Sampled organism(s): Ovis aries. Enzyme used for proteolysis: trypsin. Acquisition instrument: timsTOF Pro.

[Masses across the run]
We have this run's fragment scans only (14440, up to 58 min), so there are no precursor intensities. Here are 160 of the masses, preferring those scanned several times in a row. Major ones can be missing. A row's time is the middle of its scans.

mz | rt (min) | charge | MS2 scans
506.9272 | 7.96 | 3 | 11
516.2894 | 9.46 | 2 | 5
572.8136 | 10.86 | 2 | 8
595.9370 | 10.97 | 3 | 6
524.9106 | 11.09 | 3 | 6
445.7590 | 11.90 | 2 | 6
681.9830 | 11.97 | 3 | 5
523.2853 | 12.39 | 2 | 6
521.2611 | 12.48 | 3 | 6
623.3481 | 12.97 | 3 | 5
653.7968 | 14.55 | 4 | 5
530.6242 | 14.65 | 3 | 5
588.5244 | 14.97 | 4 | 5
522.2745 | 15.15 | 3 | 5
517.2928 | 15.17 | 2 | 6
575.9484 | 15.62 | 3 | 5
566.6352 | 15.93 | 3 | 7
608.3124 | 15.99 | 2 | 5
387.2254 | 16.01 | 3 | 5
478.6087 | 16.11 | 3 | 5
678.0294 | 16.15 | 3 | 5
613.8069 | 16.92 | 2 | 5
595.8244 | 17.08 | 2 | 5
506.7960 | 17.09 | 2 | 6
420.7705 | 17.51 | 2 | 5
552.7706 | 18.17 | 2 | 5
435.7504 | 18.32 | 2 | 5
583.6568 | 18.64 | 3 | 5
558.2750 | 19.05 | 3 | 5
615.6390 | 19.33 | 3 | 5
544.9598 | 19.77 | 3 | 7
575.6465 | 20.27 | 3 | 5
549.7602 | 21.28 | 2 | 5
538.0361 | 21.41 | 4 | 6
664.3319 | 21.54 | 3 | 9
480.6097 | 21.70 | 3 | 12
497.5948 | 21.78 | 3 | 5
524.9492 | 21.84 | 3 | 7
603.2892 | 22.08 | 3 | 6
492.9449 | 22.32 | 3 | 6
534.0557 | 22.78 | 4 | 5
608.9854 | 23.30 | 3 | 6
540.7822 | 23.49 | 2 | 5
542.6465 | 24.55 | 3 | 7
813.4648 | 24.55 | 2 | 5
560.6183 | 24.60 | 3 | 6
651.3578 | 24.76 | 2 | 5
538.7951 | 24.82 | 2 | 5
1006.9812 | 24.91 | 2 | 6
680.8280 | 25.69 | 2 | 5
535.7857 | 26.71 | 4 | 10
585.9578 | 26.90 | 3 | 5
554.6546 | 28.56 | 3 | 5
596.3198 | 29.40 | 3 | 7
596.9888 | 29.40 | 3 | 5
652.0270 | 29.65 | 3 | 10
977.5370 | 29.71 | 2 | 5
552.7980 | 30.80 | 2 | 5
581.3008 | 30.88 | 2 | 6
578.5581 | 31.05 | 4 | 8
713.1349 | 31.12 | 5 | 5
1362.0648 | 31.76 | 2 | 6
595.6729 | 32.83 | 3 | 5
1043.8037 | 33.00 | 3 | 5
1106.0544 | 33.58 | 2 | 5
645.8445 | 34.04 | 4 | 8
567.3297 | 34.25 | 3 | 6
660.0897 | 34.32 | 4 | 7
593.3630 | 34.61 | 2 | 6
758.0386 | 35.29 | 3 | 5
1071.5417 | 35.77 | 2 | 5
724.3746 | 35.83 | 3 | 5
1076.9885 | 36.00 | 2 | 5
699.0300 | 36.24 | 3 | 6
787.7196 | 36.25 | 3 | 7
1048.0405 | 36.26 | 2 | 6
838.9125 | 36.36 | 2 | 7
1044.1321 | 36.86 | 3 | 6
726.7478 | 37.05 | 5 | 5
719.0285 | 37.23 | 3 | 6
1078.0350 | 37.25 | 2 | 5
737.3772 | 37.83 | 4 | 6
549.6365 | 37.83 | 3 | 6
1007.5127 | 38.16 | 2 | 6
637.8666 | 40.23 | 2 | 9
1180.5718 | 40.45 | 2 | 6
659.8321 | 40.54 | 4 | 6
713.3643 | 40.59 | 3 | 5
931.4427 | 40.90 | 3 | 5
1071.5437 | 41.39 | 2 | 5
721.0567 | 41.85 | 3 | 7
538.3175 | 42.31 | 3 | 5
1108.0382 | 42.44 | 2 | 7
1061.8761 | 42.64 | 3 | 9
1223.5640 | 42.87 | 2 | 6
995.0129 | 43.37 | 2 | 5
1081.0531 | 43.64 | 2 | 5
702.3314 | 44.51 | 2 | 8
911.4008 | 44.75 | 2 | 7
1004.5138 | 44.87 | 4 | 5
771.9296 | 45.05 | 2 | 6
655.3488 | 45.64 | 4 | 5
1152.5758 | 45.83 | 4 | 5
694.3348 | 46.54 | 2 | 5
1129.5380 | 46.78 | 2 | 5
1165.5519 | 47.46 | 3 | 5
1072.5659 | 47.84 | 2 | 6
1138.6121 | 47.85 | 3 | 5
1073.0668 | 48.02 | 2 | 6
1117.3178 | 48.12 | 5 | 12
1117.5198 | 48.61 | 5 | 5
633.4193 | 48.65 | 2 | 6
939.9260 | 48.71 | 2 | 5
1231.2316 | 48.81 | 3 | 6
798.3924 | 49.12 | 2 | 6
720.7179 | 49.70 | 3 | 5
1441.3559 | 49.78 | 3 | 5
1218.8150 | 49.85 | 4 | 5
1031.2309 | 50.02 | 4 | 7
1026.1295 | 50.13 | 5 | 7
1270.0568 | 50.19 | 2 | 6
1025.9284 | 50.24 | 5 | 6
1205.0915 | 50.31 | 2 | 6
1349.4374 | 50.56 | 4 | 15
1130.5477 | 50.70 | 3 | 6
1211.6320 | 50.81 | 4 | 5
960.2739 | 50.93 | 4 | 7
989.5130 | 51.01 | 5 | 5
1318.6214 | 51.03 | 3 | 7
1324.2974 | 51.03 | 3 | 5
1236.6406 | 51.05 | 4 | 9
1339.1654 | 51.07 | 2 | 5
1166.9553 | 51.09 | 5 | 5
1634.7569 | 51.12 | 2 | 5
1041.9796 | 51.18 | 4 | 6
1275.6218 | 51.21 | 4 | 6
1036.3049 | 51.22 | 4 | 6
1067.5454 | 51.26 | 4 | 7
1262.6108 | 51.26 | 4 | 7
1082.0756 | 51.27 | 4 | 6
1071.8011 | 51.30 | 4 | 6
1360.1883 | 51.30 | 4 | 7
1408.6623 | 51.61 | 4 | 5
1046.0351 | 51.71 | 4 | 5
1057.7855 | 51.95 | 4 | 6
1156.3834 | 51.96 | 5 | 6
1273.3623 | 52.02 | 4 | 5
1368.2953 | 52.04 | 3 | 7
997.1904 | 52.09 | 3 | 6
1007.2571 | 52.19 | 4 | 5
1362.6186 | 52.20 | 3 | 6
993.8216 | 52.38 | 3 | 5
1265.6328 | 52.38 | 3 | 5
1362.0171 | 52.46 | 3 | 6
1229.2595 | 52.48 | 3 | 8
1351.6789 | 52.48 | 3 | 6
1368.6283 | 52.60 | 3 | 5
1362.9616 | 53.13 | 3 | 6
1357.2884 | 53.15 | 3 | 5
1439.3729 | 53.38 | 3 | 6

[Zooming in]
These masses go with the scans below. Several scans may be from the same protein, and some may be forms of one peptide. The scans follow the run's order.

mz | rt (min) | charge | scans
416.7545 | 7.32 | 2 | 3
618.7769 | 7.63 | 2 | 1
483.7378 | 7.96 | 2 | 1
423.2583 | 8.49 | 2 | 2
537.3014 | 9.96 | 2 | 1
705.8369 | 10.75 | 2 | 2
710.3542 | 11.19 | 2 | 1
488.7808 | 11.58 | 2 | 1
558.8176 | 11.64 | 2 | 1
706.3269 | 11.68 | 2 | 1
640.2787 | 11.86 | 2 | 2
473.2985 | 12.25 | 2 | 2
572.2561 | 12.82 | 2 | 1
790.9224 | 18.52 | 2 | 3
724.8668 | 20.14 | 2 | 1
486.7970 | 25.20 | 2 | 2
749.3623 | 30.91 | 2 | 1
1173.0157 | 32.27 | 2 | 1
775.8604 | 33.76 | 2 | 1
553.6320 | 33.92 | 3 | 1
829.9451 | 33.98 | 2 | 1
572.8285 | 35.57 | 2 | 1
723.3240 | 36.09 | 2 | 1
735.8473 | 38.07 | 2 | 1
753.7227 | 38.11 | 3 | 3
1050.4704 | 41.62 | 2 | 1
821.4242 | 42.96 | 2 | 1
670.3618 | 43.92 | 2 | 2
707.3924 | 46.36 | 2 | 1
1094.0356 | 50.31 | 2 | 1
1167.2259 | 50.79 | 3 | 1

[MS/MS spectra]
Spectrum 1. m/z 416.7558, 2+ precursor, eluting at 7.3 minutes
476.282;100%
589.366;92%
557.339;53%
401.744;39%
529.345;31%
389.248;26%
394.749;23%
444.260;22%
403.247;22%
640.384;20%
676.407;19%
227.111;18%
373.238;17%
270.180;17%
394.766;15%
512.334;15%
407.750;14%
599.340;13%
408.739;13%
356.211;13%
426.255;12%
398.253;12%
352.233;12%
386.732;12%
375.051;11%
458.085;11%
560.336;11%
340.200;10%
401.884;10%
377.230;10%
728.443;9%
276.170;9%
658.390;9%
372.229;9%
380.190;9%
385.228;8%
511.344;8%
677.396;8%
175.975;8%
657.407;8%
Peak identities: y2 +TR at 276.170, y3 +I at 389.248, y4 +S at 476.282, y5 +L at 589.366, y6^2 +R at 373.238, b4 at 444.260, b5 +I at 557.339, b6 +T at 658.390, y3-NH3 at 372.229, y6-NH3 at 728.443, b2-NH3 at 227.111, b3-NH3 at 340.200, b6-H2O at 640.384, a5 at 529.345, parent-H2O^2 at 407.750
Potential peptides:
1) SRLSITR (confidence 50%)
2) SRISITR (confidence 50%)
I/L variants: identical fragment masses.

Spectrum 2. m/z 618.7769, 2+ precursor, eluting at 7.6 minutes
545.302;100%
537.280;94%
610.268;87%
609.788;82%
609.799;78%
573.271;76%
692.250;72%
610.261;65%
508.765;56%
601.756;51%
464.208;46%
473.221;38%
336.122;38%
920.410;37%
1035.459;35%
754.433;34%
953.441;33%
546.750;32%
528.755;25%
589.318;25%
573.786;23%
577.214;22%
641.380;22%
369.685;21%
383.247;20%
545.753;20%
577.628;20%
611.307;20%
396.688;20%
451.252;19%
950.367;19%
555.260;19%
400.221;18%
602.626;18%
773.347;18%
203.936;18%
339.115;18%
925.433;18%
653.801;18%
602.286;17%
Peak identities: y4 at 545.302, y7 +EMD at 920.410, b4 at 577.214, b5 +D at 692.250, y6-H2O at 773.347, parent-NH3^2 at 610.261
Potential peptides:
1) C[+57.0215]REMDEQIR (confidence 90%)

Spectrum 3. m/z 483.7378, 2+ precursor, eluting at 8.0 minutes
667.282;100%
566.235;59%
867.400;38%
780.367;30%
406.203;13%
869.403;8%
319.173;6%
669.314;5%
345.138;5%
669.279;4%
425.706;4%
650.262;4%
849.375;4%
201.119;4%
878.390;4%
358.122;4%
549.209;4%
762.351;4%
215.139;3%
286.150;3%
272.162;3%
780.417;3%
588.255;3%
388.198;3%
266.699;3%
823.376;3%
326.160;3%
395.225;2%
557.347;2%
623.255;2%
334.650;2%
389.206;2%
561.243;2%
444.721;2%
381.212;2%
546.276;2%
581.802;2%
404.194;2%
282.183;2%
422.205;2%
Peak identities: y3 +GSR at 319.173, y4 +S at 406.203, y5 +C[+57.0215] at 566.235, y8 +TIS at 867.400, y4-H2O at 388.198, y5-NH3 at 549.209
Potential peptides:
1) VTISC[+57.0215]SGSR (confidence 99%)

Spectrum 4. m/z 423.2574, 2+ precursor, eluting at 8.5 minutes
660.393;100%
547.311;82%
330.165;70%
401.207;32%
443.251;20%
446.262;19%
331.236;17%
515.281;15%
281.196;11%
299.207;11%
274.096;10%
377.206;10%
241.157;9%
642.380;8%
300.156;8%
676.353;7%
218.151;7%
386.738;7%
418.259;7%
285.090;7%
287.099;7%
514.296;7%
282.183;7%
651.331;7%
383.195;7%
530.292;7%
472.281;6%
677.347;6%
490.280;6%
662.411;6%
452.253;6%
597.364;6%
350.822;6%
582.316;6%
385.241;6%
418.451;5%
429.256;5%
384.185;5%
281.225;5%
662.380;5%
Peak identities: y2 +AK at 218.151, y3 +L at 331.236, y4 +D at 446.262, y5 +T at 547.311, y6 +I at 660.393, b3 +GKI at 299.207, b5 +TD at 515.281, y5-NH3 at 530.292, y6-H2O at 642.380, b3-H2O at 281.196, b3-NH3 at 282.183, internal-DLA at 300.156, internal-ITD at 330.165, internal-TDLA at 401.207, internal-ITDL at 443.251
Potential peptides:
1) GKITDLAK (confidence 99%)

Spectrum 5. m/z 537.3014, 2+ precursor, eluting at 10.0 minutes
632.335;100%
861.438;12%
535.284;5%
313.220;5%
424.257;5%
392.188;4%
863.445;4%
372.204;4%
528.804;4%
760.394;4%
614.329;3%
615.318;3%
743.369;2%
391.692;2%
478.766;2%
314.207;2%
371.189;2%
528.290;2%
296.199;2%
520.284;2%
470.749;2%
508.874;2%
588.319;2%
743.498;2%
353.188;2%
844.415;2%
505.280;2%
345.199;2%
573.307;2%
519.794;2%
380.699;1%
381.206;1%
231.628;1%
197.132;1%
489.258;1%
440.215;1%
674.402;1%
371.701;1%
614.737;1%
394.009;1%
Peak identities: y5 at 535.284, y6 +P at 632.335, y7 +Q at 760.394, y7^2 at 380.699, y8 +T at 861.438, b3 +VLT at 314.207, y6-H2O at 614.329, y7-NH3 at 743.369, y8-NH3 at 844.415, y9-H2O^2 at 478.766, b3-H2O at 296.199, b4-H2O at 424.257, parent-H2O^2 at 528.290
Potential peptides:
1) VLTQPSSVSR (confidence 90%)

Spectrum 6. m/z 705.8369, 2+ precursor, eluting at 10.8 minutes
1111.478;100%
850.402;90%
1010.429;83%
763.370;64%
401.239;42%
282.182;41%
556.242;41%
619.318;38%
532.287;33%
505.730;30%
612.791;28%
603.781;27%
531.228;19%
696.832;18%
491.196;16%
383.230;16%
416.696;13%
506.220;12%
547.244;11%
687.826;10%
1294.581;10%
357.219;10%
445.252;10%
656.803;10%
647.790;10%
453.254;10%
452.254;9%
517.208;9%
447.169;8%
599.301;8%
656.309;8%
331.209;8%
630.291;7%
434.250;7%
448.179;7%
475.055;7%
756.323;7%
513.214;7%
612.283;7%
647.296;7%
Peak identities: y3 +VGR at 331.209, y4 +N at 445.252, y5 +S at 532.287, y6 +S at 619.318, y8 +GS at 763.370, y9 +S at 850.402, y10 +C[+57.0215] at 1010.429, y11 +T at 1111.478, y11^2 at 556.242, y12^2 +I at 612.791, y13^2 +S at 656.309, b4 at 401.239, y9-H2O^2 at 416.696, y11-H2O^2 at 547.244, y12-H2O^2 at 603.781, y13-NH3 at 1294.581, y13-H2O^2 at 647.296, y13-NH3^2 at 647.790, b3-H2O at 282.182, b4-H2O at 383.230, b6-H2O at 630.291, parent-H2O^2 at 696.832
Potential peptides:
1) VSITC[+57.0215]SGSSSNVGR (confidence 99%)

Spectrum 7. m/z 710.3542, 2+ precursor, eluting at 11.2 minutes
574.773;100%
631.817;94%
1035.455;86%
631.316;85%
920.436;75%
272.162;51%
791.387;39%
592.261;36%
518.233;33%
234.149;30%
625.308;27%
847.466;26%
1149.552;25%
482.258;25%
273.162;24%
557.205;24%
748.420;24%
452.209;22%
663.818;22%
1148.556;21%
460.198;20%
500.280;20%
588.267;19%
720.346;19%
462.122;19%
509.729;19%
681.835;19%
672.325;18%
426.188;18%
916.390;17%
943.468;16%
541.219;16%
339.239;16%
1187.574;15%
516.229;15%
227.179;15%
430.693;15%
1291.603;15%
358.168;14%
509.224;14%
Peak identities: y2 +SK at 234.149, y5 +DQD at 592.261, y6 +K at 720.346, y7 +A at 791.387, y8 +E at 920.436, y9 +D at 1035.455, y9^2 at 518.233, y10 +L at 1148.556, y10^2 at 574.773, y11^2 +L at 631.316, b3 +SAL at 272.162, b5 +LD at 500.280, b9 at 943.468, y4-NH3 at 460.198, y8-NH3^2 at 452.209, y9-H2O^2 at 509.224, y9-NH3^2 at 509.729, b5-H2O at 482.258, y11^2 iso1 at 631.817, y10 iso1 at 1149.552
Potential peptides:
1) SALLDEAKDQDSK (confidence 99%)

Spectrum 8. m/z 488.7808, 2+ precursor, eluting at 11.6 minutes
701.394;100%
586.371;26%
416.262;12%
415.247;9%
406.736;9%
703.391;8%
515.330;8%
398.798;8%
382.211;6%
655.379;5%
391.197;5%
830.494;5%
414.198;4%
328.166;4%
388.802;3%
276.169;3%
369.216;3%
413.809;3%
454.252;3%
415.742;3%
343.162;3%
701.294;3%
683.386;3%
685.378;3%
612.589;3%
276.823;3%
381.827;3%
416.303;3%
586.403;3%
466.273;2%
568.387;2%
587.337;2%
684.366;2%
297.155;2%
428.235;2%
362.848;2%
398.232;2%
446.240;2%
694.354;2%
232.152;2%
Peak identities: y3 +QLR at 416.262, y4 +V at 515.330, y5 +A at 586.371, y6 +D at 701.394, y7^2 +K at 415.247, b2 +FK at 276.169, b3 +D at 391.197, y6-H2O at 683.386, y6-NH3 at 684.366, y7-NH3^2 at 406.736, internal-DAVQ at 414.198
Potential peptides:
1) FKDAVQLR (confidence 99%)

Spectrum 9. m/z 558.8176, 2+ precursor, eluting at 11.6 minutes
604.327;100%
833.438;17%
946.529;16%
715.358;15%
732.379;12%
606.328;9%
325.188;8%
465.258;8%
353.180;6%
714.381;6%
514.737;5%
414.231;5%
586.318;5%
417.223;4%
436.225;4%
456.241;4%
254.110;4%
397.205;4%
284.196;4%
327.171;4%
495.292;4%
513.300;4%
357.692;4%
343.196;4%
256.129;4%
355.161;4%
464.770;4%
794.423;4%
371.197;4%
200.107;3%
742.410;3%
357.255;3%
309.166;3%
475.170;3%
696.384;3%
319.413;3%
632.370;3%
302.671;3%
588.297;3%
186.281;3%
Peak identities: y6 at 604.327, y6^2 at 302.671, y7 +Q at 732.379, y8 +T at 833.438, y8^2 at 417.223, y9 +L at 946.529, b3 +AVL at 284.196, b5 +TQ at 513.300, y6-H2O at 586.318, y7-H2O at 714.381, y7-NH3 at 715.358, y7-H2O^2 at 357.692, y9-NH3^2 at 465.258, b5-H2O at 495.292, internal-LTQ-H2O at 325.188, internal-LTQ at 343.196
Potential peptides:
1) AVLTQPSSVSK (confidence 85%)
2) none of these (confidence 15%)

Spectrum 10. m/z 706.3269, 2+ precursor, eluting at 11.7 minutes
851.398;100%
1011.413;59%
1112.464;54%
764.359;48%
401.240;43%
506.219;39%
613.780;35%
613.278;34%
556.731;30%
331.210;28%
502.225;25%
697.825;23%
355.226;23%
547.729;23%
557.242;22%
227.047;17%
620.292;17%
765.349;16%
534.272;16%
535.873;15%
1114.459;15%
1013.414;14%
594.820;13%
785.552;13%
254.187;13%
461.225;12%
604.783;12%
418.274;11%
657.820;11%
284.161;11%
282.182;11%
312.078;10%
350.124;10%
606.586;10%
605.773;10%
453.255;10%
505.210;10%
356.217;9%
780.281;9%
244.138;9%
Relative to scan 6, this peptide measures about 0.98 Da heavier. The peaks in common include scan 6's b4 and y3. Shifted by that mass: scan 6's y6 to 620.292, y8 to 764.359, y9 to 851.398, y10 to 1011.413, y11 to 1112.464.
Peak identities: y3 +VGR at 331.210, y6 +SSN[+0.9840] at 620.292, y8 +GS at 764.359, y9 +S at 851.398, y10 +C[+57.0215] at 1011.413, y10^2 at 506.219, y11 +T at 1112.464, y11^2 at 556.731, y12^2 +I at 613.278, b4 at 401.240, y11-H2O^2 at 547.729, b3-H2O at 282.182, parent-NH3^2 at 697.825, y12^2 iso1 at 613.780
Potential peptides:
1) VSITC[+57.0215]SGSSSN[+0.9840]VGR (confidence 98%)

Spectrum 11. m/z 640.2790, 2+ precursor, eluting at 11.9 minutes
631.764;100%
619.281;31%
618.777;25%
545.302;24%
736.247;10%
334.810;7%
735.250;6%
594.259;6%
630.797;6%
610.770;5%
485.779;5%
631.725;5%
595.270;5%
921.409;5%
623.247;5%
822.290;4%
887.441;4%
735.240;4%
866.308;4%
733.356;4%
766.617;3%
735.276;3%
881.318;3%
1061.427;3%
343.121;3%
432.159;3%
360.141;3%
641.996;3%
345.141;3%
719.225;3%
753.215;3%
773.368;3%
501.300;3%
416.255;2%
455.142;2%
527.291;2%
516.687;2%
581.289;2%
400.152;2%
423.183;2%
Peak identities: none made
Potential peptides: no peptide assigned

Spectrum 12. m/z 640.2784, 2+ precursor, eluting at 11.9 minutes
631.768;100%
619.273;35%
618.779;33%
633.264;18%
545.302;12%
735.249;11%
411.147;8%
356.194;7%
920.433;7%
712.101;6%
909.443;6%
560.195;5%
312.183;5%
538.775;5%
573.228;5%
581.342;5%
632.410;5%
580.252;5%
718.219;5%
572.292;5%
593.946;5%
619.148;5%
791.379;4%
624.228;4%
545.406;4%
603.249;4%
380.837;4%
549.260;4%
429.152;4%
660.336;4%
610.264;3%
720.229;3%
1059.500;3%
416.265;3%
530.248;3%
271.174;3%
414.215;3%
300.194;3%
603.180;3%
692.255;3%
Peak identities: y3 +QIR at 416.265, y4 +E at 545.302, y5 +D at 660.336, y6 +M at 791.379, y7 +E at 920.433, y8^2 +R at 538.775, b5 at 735.249, y2-NH3 at 271.174, y8-NH3 at 1059.500, y8-NH3^2 at 530.248, b5-NH3 at 718.219, parent-NH3^2 at 631.768
Potential peptides:
1) [+43.0058]-C[+57.0215]REMDEQIR (confidence 90%)

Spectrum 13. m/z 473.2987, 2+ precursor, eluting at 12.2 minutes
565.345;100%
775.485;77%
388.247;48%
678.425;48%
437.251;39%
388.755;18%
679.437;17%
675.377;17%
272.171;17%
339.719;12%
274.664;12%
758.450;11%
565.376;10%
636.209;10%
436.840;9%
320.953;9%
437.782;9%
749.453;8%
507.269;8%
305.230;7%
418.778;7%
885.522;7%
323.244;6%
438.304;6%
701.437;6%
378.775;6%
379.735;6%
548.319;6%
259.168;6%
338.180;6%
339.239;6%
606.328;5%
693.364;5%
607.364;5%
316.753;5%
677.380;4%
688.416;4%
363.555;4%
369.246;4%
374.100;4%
Peak identities: y2 +YR at 338.180, y3 +V at 437.251, y4 +K at 565.345, y5 +L at 678.425, y5^2 at 339.719, y6 +P at 775.485, y6^2 at 388.247, y7^2 +V at 437.782, y4-NH3 at 548.319, y4-NH3^2 at 274.664, y6-NH3 at 758.450, y6-NH3^2 at 379.735, internal-PLK at 339.239
Potential peptides:
1) AVPLKVYR (confidence 99%)

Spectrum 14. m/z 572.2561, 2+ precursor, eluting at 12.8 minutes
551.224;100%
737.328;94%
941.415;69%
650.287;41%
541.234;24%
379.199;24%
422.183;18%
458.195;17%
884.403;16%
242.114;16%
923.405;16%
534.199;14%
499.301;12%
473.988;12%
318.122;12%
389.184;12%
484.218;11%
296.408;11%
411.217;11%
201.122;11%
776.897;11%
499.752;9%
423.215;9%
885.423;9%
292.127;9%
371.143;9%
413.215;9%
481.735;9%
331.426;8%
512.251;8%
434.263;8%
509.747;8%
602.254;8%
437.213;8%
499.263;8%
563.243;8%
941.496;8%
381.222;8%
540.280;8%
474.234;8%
Peak identities: y3 +SC[+57.0215]R at 422.183, y4 +E at 551.224, y5 +V at 650.287, y6 +S at 737.328, y7 +F at 884.403, y8 +G at 941.415, y2-NH3 at 318.122, y4-NH3 at 534.199, y8-H2O at 923.405, b3-H2O at 242.114, b4-H2O at 389.184
Potential peptides:
1) TTGFSVESC[+57.0215]R (confidence 99%)

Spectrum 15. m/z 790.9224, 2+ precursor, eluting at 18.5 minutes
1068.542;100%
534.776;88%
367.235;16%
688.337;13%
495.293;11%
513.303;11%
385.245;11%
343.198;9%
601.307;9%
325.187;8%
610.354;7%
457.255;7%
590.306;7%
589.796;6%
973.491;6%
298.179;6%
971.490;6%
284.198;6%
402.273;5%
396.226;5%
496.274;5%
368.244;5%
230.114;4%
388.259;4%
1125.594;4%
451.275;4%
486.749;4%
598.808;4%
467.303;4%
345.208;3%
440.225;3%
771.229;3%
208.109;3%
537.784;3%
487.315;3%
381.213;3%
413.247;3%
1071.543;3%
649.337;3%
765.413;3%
Peak identities: y4 at 457.255, y6 +GS at 601.307, y7 +S at 688.337, y10 +PSV at 971.490, y11 +P at 1068.542, y11^2 at 534.776, y12^2 +Q at 598.808, y13^2 +T at 649.337, b3 +AVL at 284.198, b4 +T at 385.245, b5 +Q at 513.303, b6 +P at 610.354, y4-NH3 at 440.225, y12-H2O^2 at 589.796, b4-H2O at 367.235, b5-H2O at 495.293, b5-NH3 at 496.274, internal-TQ at 230.114, internal-LTQ-H2O at 325.187, internal-LTQ at 343.198, internal-PPSV at 381.213
Potential peptides:
1) AVLTQPPSVSGSPGQR (confidence 90%)

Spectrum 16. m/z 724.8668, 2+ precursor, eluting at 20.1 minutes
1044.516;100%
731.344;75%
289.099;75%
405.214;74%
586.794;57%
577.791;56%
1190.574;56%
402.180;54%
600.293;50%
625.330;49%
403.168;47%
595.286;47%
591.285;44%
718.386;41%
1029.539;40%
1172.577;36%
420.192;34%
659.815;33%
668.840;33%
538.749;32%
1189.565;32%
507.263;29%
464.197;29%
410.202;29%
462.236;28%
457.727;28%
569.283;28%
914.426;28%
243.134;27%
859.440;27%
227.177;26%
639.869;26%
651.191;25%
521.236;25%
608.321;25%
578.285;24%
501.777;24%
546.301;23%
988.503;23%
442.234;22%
Peak identities: y3 +C[+57.0215]QL at 420.192, y6 +PDV at 731.344, y7 +K at 859.440, y9 +GQ at 1044.516, y10 +Q at 1172.577, y10^2 at 586.794, b3 +LYQ at 405.214, b4 +G at 462.236, b6 +QK at 718.386, b9 +PDV at 1029.539, b10 +C[+57.0215] at 1189.565, b10^2 at 595.286, y2-NH3 at 243.134, y3-H2O at 402.180, y3-NH3 at 403.168, y10-H2O^2 at 577.791, y10-NH3^2 at 578.285, y11-NH3^2 at 659.815, internal-C[+57.0215]Q at 289.099
Potential peptides:
1) LYQGQKPDVC[+57.0215]QL (confidence 99%)

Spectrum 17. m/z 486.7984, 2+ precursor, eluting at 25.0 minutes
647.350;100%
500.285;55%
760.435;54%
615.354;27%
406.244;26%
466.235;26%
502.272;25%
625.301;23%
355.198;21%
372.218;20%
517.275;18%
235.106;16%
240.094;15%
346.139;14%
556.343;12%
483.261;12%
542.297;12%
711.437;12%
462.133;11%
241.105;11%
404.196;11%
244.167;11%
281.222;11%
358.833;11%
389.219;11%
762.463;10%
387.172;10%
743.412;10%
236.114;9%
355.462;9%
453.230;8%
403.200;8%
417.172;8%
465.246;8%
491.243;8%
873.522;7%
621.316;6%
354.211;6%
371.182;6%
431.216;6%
Peak identities: y2 +PK at 244.167, y3 +Q at 372.218, y4 +Q at 500.285, y5 +F at 647.350, y6 +L at 760.435, y7 +L at 873.522, y3-H2O at 354.211, y3-NH3 at 355.198, y4-NH3 at 483.261, y6-NH3 at 743.412, internal-LFQ at 389.219, internal-FQQ at 404.196, internal-LFQQ at 517.275
Potential peptides:
1) VLLFQQPK (confidence 99%)

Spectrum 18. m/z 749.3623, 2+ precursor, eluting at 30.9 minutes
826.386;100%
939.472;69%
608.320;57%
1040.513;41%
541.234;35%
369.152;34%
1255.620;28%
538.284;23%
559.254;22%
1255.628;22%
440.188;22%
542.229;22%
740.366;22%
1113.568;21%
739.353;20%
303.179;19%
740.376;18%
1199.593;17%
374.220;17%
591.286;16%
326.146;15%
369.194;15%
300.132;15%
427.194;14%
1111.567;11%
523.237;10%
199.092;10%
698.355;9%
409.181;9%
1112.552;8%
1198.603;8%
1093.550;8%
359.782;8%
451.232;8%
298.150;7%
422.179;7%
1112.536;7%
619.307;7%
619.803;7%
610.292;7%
Peak identities: y3 +GAR at 303.179, y4 +A at 374.220, y6 +AY at 608.320, y7 +M at 739.353, y8 +S at 826.386, y9 +L at 939.472, y10 +T at 1040.513, y11 +A at 1111.567, y12 +S at 1198.603, y13 +G at 1255.620, b4 at 300.132, b7 +SAT at 559.254, y6-NH3 at 591.286, y11-H2O at 1093.550, y13-H2O^2 at 619.307, y13-NH3^2 at 619.803, b5-H2O at 369.152, b6-H2O at 440.188, b7-H2O at 541.234, parent-H2O^2 at 740.366
Potential peptides:
1) [+43.0058]-AGAGSATLSMAYAGAR (confidence 85%)
2) none of these (confidence 15%)

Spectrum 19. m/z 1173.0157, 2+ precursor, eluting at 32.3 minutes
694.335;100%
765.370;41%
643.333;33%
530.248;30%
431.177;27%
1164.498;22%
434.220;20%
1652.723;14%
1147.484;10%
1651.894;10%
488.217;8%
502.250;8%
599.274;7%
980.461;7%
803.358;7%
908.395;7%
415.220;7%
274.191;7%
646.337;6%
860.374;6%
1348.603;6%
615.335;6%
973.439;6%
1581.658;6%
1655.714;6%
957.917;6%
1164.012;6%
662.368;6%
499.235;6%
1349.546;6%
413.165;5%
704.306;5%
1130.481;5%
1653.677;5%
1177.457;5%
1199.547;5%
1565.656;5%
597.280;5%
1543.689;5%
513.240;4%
Peak identities: y2 +VR at 274.191, y3 +C[+57.0215] at 434.220, y4 +Y at 597.280, y5 +P at 694.335, y6 +A at 765.370, y8 +SQ at 980.461, y16^2 at 908.395, y17^2 +V at 957.917, b4 at 431.177, b5 +V at 530.248, b6 +L at 643.333, b7 +C[+57.0215] at 803.358, b8 +G at 860.374, b11 +GTE at 1147.484, b4-H2O at 413.165, a5 at 502.250, a6 at 615.335, parent-H2O^2 at 1164.012, parent-NH3^2 at 1164.498, internal-SEVV at 415.220
Potential peptides:
1) DSEVVLC[+57.0215]GGTESMSQAPYC[+57.0215]VR (confidence 99%)

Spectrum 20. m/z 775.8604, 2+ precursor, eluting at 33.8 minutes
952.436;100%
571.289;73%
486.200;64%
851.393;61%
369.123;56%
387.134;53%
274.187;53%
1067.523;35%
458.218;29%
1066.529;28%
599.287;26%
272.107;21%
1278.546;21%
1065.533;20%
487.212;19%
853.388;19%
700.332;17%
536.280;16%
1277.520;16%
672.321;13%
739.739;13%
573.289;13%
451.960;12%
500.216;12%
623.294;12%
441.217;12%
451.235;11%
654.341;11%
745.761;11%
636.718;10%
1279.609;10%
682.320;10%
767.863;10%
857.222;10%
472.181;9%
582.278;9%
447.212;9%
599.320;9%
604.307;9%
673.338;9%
Peak identities: y2 +VR at 274.187, y4 +FD at 536.280, y7 +GEE at 851.393, y8 +T at 952.436, y9 +L at 1065.533, y11 +DV at 1279.609, b2 +C[+39.9949]K at 272.107, b3 +D at 387.134, b4 +V at 486.200, b5 +L at 599.287, b6 +T at 700.332, b11 at 1277.520, b3-H2O at 369.123, b6-H2O at 682.320, a5 at 571.289
Potential peptides:
1) C[+39.9949]KDVLTGEEFDVR (confidence 75%)
2) none of these (confidence 25%)

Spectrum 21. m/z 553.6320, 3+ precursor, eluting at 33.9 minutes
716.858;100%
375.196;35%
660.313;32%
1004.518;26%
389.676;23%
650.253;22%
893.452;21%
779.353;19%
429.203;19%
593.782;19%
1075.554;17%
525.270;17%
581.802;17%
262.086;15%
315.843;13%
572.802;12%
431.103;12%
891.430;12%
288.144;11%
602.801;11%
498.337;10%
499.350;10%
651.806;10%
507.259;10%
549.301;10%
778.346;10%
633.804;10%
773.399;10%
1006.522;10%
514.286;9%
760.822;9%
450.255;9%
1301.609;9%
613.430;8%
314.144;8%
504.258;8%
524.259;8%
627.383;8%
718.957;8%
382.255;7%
Peak identities: y3 +AER at 375.196, y5 +C[+57.0215]D at 650.253, y6 +K at 778.346, y6^2 at 389.676, y7 +L at 891.430, y8 +I at 1004.518, y9 +A at 1075.554, y10^2 +E at 602.801, y11^2 +D at 660.313, y12^2 +L at 716.858, y13^2 +L at 773.399, y11-H2O at 1301.609, y11-NH3^2 at 651.806
Potential peptides:
1) LLLDEAILKC[+57.0215]DAER (confidence 99%)

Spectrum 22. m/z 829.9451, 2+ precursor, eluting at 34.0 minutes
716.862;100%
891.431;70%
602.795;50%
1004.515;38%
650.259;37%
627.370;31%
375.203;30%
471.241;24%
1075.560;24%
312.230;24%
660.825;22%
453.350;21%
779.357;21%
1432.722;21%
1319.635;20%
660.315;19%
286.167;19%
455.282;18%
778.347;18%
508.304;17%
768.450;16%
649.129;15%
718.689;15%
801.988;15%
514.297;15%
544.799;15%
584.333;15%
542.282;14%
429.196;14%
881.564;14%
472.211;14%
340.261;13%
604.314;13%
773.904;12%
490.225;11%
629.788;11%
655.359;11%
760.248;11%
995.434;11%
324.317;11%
The same neutral mass as scan 21, at another charge and at about the same time. The peaks in common include that scan's y5, y6, y7, y8, y9, y10^2, y11^2 and y12^2.
Peak identities: y3 +AER at 375.203, y4 +D at 490.225, y5 +C[+57.0215] at 650.259, y6 +K at 778.347, y7 +L at 891.431, y8 +I at 1004.515, y9 +A at 1075.560, y10^2 +E at 602.795, y11 +D at 1319.635, y11^2 at 660.315, y12 +L at 1432.722, y12^2 at 716.862, b3 +LLL at 340.261, b4 +D at 455.282, b5 +E at 584.333, b6 +A at 655.359, b7 +I at 768.450, y4-H2O at 472.211, a6 at 627.370, internal-LDEA at 429.196, internal-LLDE at 471.241
Potential peptides:
1) LLLDEAILKC[+57.0215]DAER (confidence 99%)

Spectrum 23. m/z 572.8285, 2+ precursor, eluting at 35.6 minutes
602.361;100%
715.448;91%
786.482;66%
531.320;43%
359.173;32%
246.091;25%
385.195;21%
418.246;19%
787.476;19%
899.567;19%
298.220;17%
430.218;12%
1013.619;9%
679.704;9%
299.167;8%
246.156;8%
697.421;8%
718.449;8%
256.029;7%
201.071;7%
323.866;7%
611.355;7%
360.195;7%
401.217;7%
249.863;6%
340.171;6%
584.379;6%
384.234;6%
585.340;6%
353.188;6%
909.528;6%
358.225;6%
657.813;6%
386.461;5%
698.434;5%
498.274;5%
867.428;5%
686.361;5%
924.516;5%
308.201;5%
Peak identities: y2 +AR at 246.156, y4 +TA at 418.246, y5 +L at 531.320, y6 +A at 602.361, y7 +I at 715.448, y7^2 at 358.225, y8 +A at 786.482, y9 +L at 899.567, y10 +N at 1013.619, b2 +MN at 246.091, b3 +L at 359.173, b4 +A at 430.218, y4-NH3 at 401.217, y6-NH3 at 585.340
Potential peptides:
1) MNLAIALTAAR (confidence 99%)

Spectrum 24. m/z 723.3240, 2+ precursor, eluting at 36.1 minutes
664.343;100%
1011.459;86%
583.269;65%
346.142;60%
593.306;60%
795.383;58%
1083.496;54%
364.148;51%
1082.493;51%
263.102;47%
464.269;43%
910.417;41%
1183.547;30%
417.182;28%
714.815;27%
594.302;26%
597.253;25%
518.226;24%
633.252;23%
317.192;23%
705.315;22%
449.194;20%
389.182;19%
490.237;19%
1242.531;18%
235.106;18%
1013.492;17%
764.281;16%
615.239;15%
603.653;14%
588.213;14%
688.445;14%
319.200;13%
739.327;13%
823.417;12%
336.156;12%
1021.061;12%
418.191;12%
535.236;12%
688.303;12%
Peak identities: y3 +AAR at 317.192, y4 +F at 464.269, y5 +E at 593.306, y6 +A at 664.343, y7 +M at 795.383, y8 +D at 910.417, y9 +T at 1011.459, y10 +A at 1082.493, y11 +T at 1183.547, b2 +DF at 263.102, b3 +T at 364.148, y7-H2O^2 at 389.182, y11-H2O^2 at 583.269, b3-H2O at 346.142, b4-H2O at 417.182, b5-H2O at 518.226, b6-H2O at 633.252, b7-H2O at 764.281, a2 at 235.106, a3 at 336.156, parent-NH3^2 at 714.815, y10 iso1 at 1083.496
Potential peptides:
1) DFTATDMAEFAAR (confidence 99%)

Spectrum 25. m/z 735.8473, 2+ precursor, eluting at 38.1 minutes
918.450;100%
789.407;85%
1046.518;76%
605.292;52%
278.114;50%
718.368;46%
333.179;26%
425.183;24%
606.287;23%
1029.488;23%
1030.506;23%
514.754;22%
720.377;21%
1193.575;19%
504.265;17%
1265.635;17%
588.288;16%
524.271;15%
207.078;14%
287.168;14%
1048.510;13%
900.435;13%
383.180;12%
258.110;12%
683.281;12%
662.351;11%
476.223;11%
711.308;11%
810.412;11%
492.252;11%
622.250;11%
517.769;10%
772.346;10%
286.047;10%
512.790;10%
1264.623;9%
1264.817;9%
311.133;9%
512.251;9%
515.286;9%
Peak identities: y3 +GEK at 333.179, y6 +NSA at 605.292, y7 +L at 718.368, y8 +A at 789.407, y9 +E at 918.450, y10 +Q at 1046.518, y11 +F at 1193.575, y12 +A at 1264.623, b1 +[+43.0058]-Y at 207.078, b2 +A at 278.114, b3 +F at 425.183, y9-H2O at 900.435, y10-NH3 at 1029.488, y10-H2O^2 at 514.754, y11-H2O^2 at 588.288, internal-QE at 258.110
Potential peptides:
1) [+43.0058]-YAFQEALNSAGEK (confidence 85%)
2) none of these (confidence 15%)

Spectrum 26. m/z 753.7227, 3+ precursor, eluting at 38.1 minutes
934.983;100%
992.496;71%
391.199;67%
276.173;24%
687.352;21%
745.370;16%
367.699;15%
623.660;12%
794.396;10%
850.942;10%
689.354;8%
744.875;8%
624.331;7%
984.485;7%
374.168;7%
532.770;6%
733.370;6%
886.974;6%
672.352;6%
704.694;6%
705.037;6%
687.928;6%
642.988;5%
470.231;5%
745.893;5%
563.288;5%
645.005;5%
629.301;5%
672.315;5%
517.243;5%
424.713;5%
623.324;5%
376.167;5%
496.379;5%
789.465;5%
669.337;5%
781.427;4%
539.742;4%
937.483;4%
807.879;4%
Peak identities: y5 at 733.370, y8^2 +NAD at 517.243, y10^2 +LV at 623.324, y11^2 +Q at 687.352, y12^2 +D at 744.875, y13^2 +V at 794.396, y14^2 +L at 850.942, y16^2 +PA at 934.983, y16^3 at 623.660, y17^2 +D at 992.496, b2 +FK at 276.173, b3 +D at 391.199, b3-NH3 at 374.168, b4-H2O at 470.231
Potential peptides:
1) FKDPALVDQLVNADSEWRR (confidence 99%)

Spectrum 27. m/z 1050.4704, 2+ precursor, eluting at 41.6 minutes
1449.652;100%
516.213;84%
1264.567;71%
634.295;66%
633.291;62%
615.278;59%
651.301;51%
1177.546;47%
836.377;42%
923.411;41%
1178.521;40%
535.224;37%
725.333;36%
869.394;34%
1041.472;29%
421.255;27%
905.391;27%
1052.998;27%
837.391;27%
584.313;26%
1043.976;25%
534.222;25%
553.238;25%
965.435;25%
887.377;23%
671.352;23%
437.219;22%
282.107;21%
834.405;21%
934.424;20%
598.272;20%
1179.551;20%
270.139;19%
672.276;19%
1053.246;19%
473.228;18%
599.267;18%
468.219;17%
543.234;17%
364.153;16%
Peak identities: y3 +VFR at 421.255, y4 +Y at 584.313, y5 +S at 671.352, y6 +Y at 834.405, y9 +PDM at 1177.546, y10 +S at 1264.567, y12 +GQ at 1449.652, y12^2 at 725.333, b3 +SFE at 364.153, b6 +STV at 651.301, b8 +GQ at 836.377, b9 +S at 923.411, b5-H2O at 534.222, b6-H2O at 633.291, b9-H2O at 905.391, parent-H2O^2 at 1041.472
Potential peptides:
1) SFESTVGQSPDMYSYVFR (confidence 90%)

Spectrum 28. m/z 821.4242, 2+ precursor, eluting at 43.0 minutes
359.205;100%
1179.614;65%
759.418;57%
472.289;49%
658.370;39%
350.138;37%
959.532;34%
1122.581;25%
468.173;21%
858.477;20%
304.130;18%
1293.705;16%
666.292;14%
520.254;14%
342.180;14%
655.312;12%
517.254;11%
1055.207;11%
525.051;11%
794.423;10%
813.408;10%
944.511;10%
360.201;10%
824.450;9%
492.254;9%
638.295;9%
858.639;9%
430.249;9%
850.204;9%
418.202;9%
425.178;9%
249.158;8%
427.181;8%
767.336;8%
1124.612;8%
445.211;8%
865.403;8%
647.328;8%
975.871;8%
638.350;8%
Peak identities: y3 +PSR at 359.205, y4 +L at 472.289, y5 +W at 658.370, y6 +T at 759.418, y7 +V at 858.477, y8 +T at 959.532, y9 +Y at 1122.581, y10 +G at 1179.614, b3 +EGY at 350.138, y3-NH3 at 342.180, y11-NH3^2 at 638.350, b4-H2O at 445.211, b8-H2O at 865.403
Potential peptides:
1) EGYLGYTVTWLPSR (confidence 90%)

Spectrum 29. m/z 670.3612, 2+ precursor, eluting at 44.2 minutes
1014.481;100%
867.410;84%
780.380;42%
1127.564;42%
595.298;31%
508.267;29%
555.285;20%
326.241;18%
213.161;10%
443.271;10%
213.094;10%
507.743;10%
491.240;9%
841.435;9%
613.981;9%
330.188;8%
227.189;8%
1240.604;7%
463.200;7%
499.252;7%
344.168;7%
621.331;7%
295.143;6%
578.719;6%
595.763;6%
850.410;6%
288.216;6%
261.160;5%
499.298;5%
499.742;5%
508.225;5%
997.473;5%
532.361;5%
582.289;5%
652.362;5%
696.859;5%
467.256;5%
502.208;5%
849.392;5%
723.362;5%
Peak identities: y3 +FWR at 508.267, y4 +S at 595.298, y5 +Q at 723.362, y6 +G at 780.380, y7 +S at 867.410, y8 +F at 1014.481, y8^2 at 507.743, y9 +L at 1127.564, b2 +VL at 213.161, b3 +L at 326.241, y2-NH3 at 344.168, y3-NH3 at 491.240, y7-H2O at 849.392, y9-H2O^2 at 555.285, internal-LF at 261.160
Potential peptides:
1) VLLFSGQSFWR (confidence 99%)

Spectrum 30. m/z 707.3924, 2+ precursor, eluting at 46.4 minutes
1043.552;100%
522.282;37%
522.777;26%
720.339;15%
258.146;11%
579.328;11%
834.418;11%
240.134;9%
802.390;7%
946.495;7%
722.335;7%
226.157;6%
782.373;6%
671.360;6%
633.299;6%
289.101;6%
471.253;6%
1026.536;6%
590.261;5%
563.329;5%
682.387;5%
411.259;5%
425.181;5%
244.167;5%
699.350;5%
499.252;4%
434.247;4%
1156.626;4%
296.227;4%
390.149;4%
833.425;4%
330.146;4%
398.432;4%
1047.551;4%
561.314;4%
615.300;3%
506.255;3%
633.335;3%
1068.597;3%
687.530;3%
Peak identities: y2 +PK at 244.167, y5 +QC[+57.0215]T at 633.299, y6 +S at 720.339, y7 +I at 833.425, y8 +L at 946.495, y9 +P at 1043.552, y9^2 at 522.282, y10 +I at 1156.626, b2 +[+43.0058]-TI at 258.146, y2-H2O at 226.157, y5-H2O at 615.300, y9-NH3 at 1026.536, b2-H2O at 240.134, internal-PLIS at 411.259, internal-PLISQC[+57.0215] at 699.350
Potential peptides:
1) [+43.0058]-TIIPLISQC[+57.0215]TPK (confidence 85%)
2) none of these (confidence 15%)

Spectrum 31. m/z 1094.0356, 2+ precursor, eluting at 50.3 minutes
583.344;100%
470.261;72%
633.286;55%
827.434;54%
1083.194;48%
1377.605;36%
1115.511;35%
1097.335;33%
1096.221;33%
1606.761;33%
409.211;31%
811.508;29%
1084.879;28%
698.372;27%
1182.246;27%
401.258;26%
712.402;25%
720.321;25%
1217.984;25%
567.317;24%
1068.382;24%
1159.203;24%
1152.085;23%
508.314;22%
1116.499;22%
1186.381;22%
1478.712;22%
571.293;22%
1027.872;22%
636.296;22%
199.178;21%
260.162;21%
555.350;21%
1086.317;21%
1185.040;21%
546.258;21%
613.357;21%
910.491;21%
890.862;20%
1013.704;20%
Peak identities: y5 at 633.286, y6 +S at 720.321, y9 +FTF at 1115.511, y11 +FD at 1377.605, b4 at 470.261, b5 +I at 583.344, a2 at 199.178, a5 at 555.350
Potential peptides:
1) ILENIQVFDFTFSPEEMK (confidence 90%)

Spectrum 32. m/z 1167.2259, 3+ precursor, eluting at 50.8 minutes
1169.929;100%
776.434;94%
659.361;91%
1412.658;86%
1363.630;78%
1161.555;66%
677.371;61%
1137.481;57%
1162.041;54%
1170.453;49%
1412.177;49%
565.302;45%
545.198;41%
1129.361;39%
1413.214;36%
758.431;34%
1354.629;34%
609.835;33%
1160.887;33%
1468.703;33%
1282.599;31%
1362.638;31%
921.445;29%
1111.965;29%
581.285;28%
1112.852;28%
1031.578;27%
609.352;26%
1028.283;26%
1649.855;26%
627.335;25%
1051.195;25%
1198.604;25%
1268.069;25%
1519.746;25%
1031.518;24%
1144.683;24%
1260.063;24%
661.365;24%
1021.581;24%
Peak identities: y17^2 at 1031.518, y19^2 +EM at 1161.555, y21^2 +LE at 1282.599, y22^2 +C[+57.0215] at 1362.638, y23^2 +V at 1412.177, y24^2 +I at 1468.703, b6 at 677.371, b7 +V at 776.434, b6-H2O at 659.361, b7-H2O at 758.431
Potential peptides:
1) MAFLTIVC[+57.0215]LEEMNDMEQNLKPC[+57.0215]LQIYAPK (confidence 60%)
2) none of these (confidence 40%)

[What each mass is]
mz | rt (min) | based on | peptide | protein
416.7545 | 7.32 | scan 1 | SRLSITR (I or L uncertain) | Ig-like domain-containing protein (A0A835ZYS5)
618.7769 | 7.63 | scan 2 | C[+57.0215]REMDEQIR | NUP210L
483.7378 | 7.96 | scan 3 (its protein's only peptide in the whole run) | VTISC[+57.0215]SGSR | Complement component C7 (A0A836CUA1) (rests on one peptide)
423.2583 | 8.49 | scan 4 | GKITDLAK | C21orf33
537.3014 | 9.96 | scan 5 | VLTQPSSVSR | a variant or close relative of Uncharacterized protein (A0AC11CP74)
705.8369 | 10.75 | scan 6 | VSITC[+57.0215]SGSSSNVGR | a variant or close relative of Uncharacterized protein (A0AC11CP74)
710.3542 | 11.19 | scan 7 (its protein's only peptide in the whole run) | SALLDEAKDQDSK | Glutaredoxin-related protein 5, mitochondrial (A0A836CTG7) (rests on one peptide)
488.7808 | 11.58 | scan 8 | FKDAVQLR | PFKP
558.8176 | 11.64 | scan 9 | AVLTQPSSVSK | a variant or close relative of Uncharacterized protein (A0AC11CP74)
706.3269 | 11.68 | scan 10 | VSITC[+57.0215]SGSSSN[+0.9840]VGR | a variant or close relative of Uncharacterized protein (A0AC11CP74)
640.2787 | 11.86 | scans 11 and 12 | [+43.0058]-C[+57.0215]REMDEQIR | NUP210L
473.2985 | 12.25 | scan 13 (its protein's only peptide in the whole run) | AVPLKVYR | CD59 glycoprotein (A0A6P3YM37) (rests on one peptide)
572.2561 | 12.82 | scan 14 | TTGFSVESC[+57.0215]R | Calpain-1 catalytic subunit (A0A836CV14)
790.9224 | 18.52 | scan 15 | AVLTQPPSVSGSPGQR | a variant or close relative of Uncharacterized protein (A0AC11CP74)
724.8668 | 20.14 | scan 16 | LYQGQKPDVC[+57.0215]QL | Gamma-interferon-inducible lysosomal thiol reductase (A0A836D2L9)
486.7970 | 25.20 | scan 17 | VLLFQQPK | ITGAL
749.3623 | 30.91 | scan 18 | [+43.0058]-AGAGSATLSMAYAGAR | Malate dehydrogenase (A0A6P3EED1)
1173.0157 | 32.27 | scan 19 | DSEVVLC[+57.0215]GGTESMSQAPYC[+57.0215]VR | 3-ketoacyl-CoA thiolase, mitochondrial (A0A835ZP72)
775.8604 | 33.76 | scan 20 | C[+39.9949]KDVLTGEEFDVR (uncertain) | Glycerol-3-phosphate dehydrogenase (A0A836ANH6), if the peptide is right
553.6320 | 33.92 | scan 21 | LLLDEAILKC[+57.0215]DAER | Serine--tRNA ligase, cytoplasmic (A0A836ALT0)
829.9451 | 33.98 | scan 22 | LLLDEAILKC[+57.0215]DAER | Serine--tRNA ligase, cytoplasmic (A0A836ALT0)
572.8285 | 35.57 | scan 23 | MNLAIALTAAR | Glycerol-3-phosphate dehydrogenase (A0A836ANH6)
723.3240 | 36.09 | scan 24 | DFTATDMAEFAAR | 3-ketoacyl-CoA thiolase, mitochondrial (A0A835ZP72)
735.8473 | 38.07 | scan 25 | [+43.0058]-YAFQEALNSAGEK | TXN
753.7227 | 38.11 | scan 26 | FKDPALVDQLVNADSEWRR | Serine--tRNA ligase, cytoplasmic (A0A836ALT0)
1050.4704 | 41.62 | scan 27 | SFESTVGQSPDMYSYVFR | M6PR
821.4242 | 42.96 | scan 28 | EGYLGYTVTWLPSR | ITGAL
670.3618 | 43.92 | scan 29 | VLLFSGQSFWR | Matrix metalloproteinase-9 (A0A836A823)
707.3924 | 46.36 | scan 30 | [+43.0058]-TIIPLISQC[+57.0215]TPK | Malate dehydrogenase (A0A6P3EED1)
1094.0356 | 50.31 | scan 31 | ILENIQVFDFTFSPEEMK | Aldo-keto reductase family 1 member A1 (A0A836ANV4)
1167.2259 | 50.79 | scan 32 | MAFLTIVC[+57.0215]LEEMNDMEQNLKPC[+57.0215]LQIYAPK (uncertain) | Gamma-interferon-inducible lysosomal thiol reductase (A0A836D2L9), if the peptide is right

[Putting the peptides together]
- Scans 5, 6, 9, 10 and 15: 4 peptides of Uncharacterized protein (A0AC11CP74) or of its close relatives.
- Scans 17 and 28: 2 peptides of Integrin alpha-L (ITGAL, Q4QWZ2). These scans cover residues 398-411 and 430-437 of its 1165 residues.
- Scans 18 and 30: 2 peptides of Malate dehydrogenase (JEQ12_012624, A0A6P3EED1). These scans cover residues 204-215 and 242-257 of its 338 residues.
- Scans 19 and 24: 2 peptides of 3-ketoacyl-CoA thiolase, mitochondrial (JEQ12_012031, A0A835ZP72). These scans cover residues 26-38 and 110-130 of its 498 residues.
- Scans 21, 22 and 26: 2 peptides of Serine--tRNA ligase, cytoplasmic (JEQ12_000630, A0A836ALT0). These scans cover residues 1055-1073 and 1136-1149 of its 1542 residues.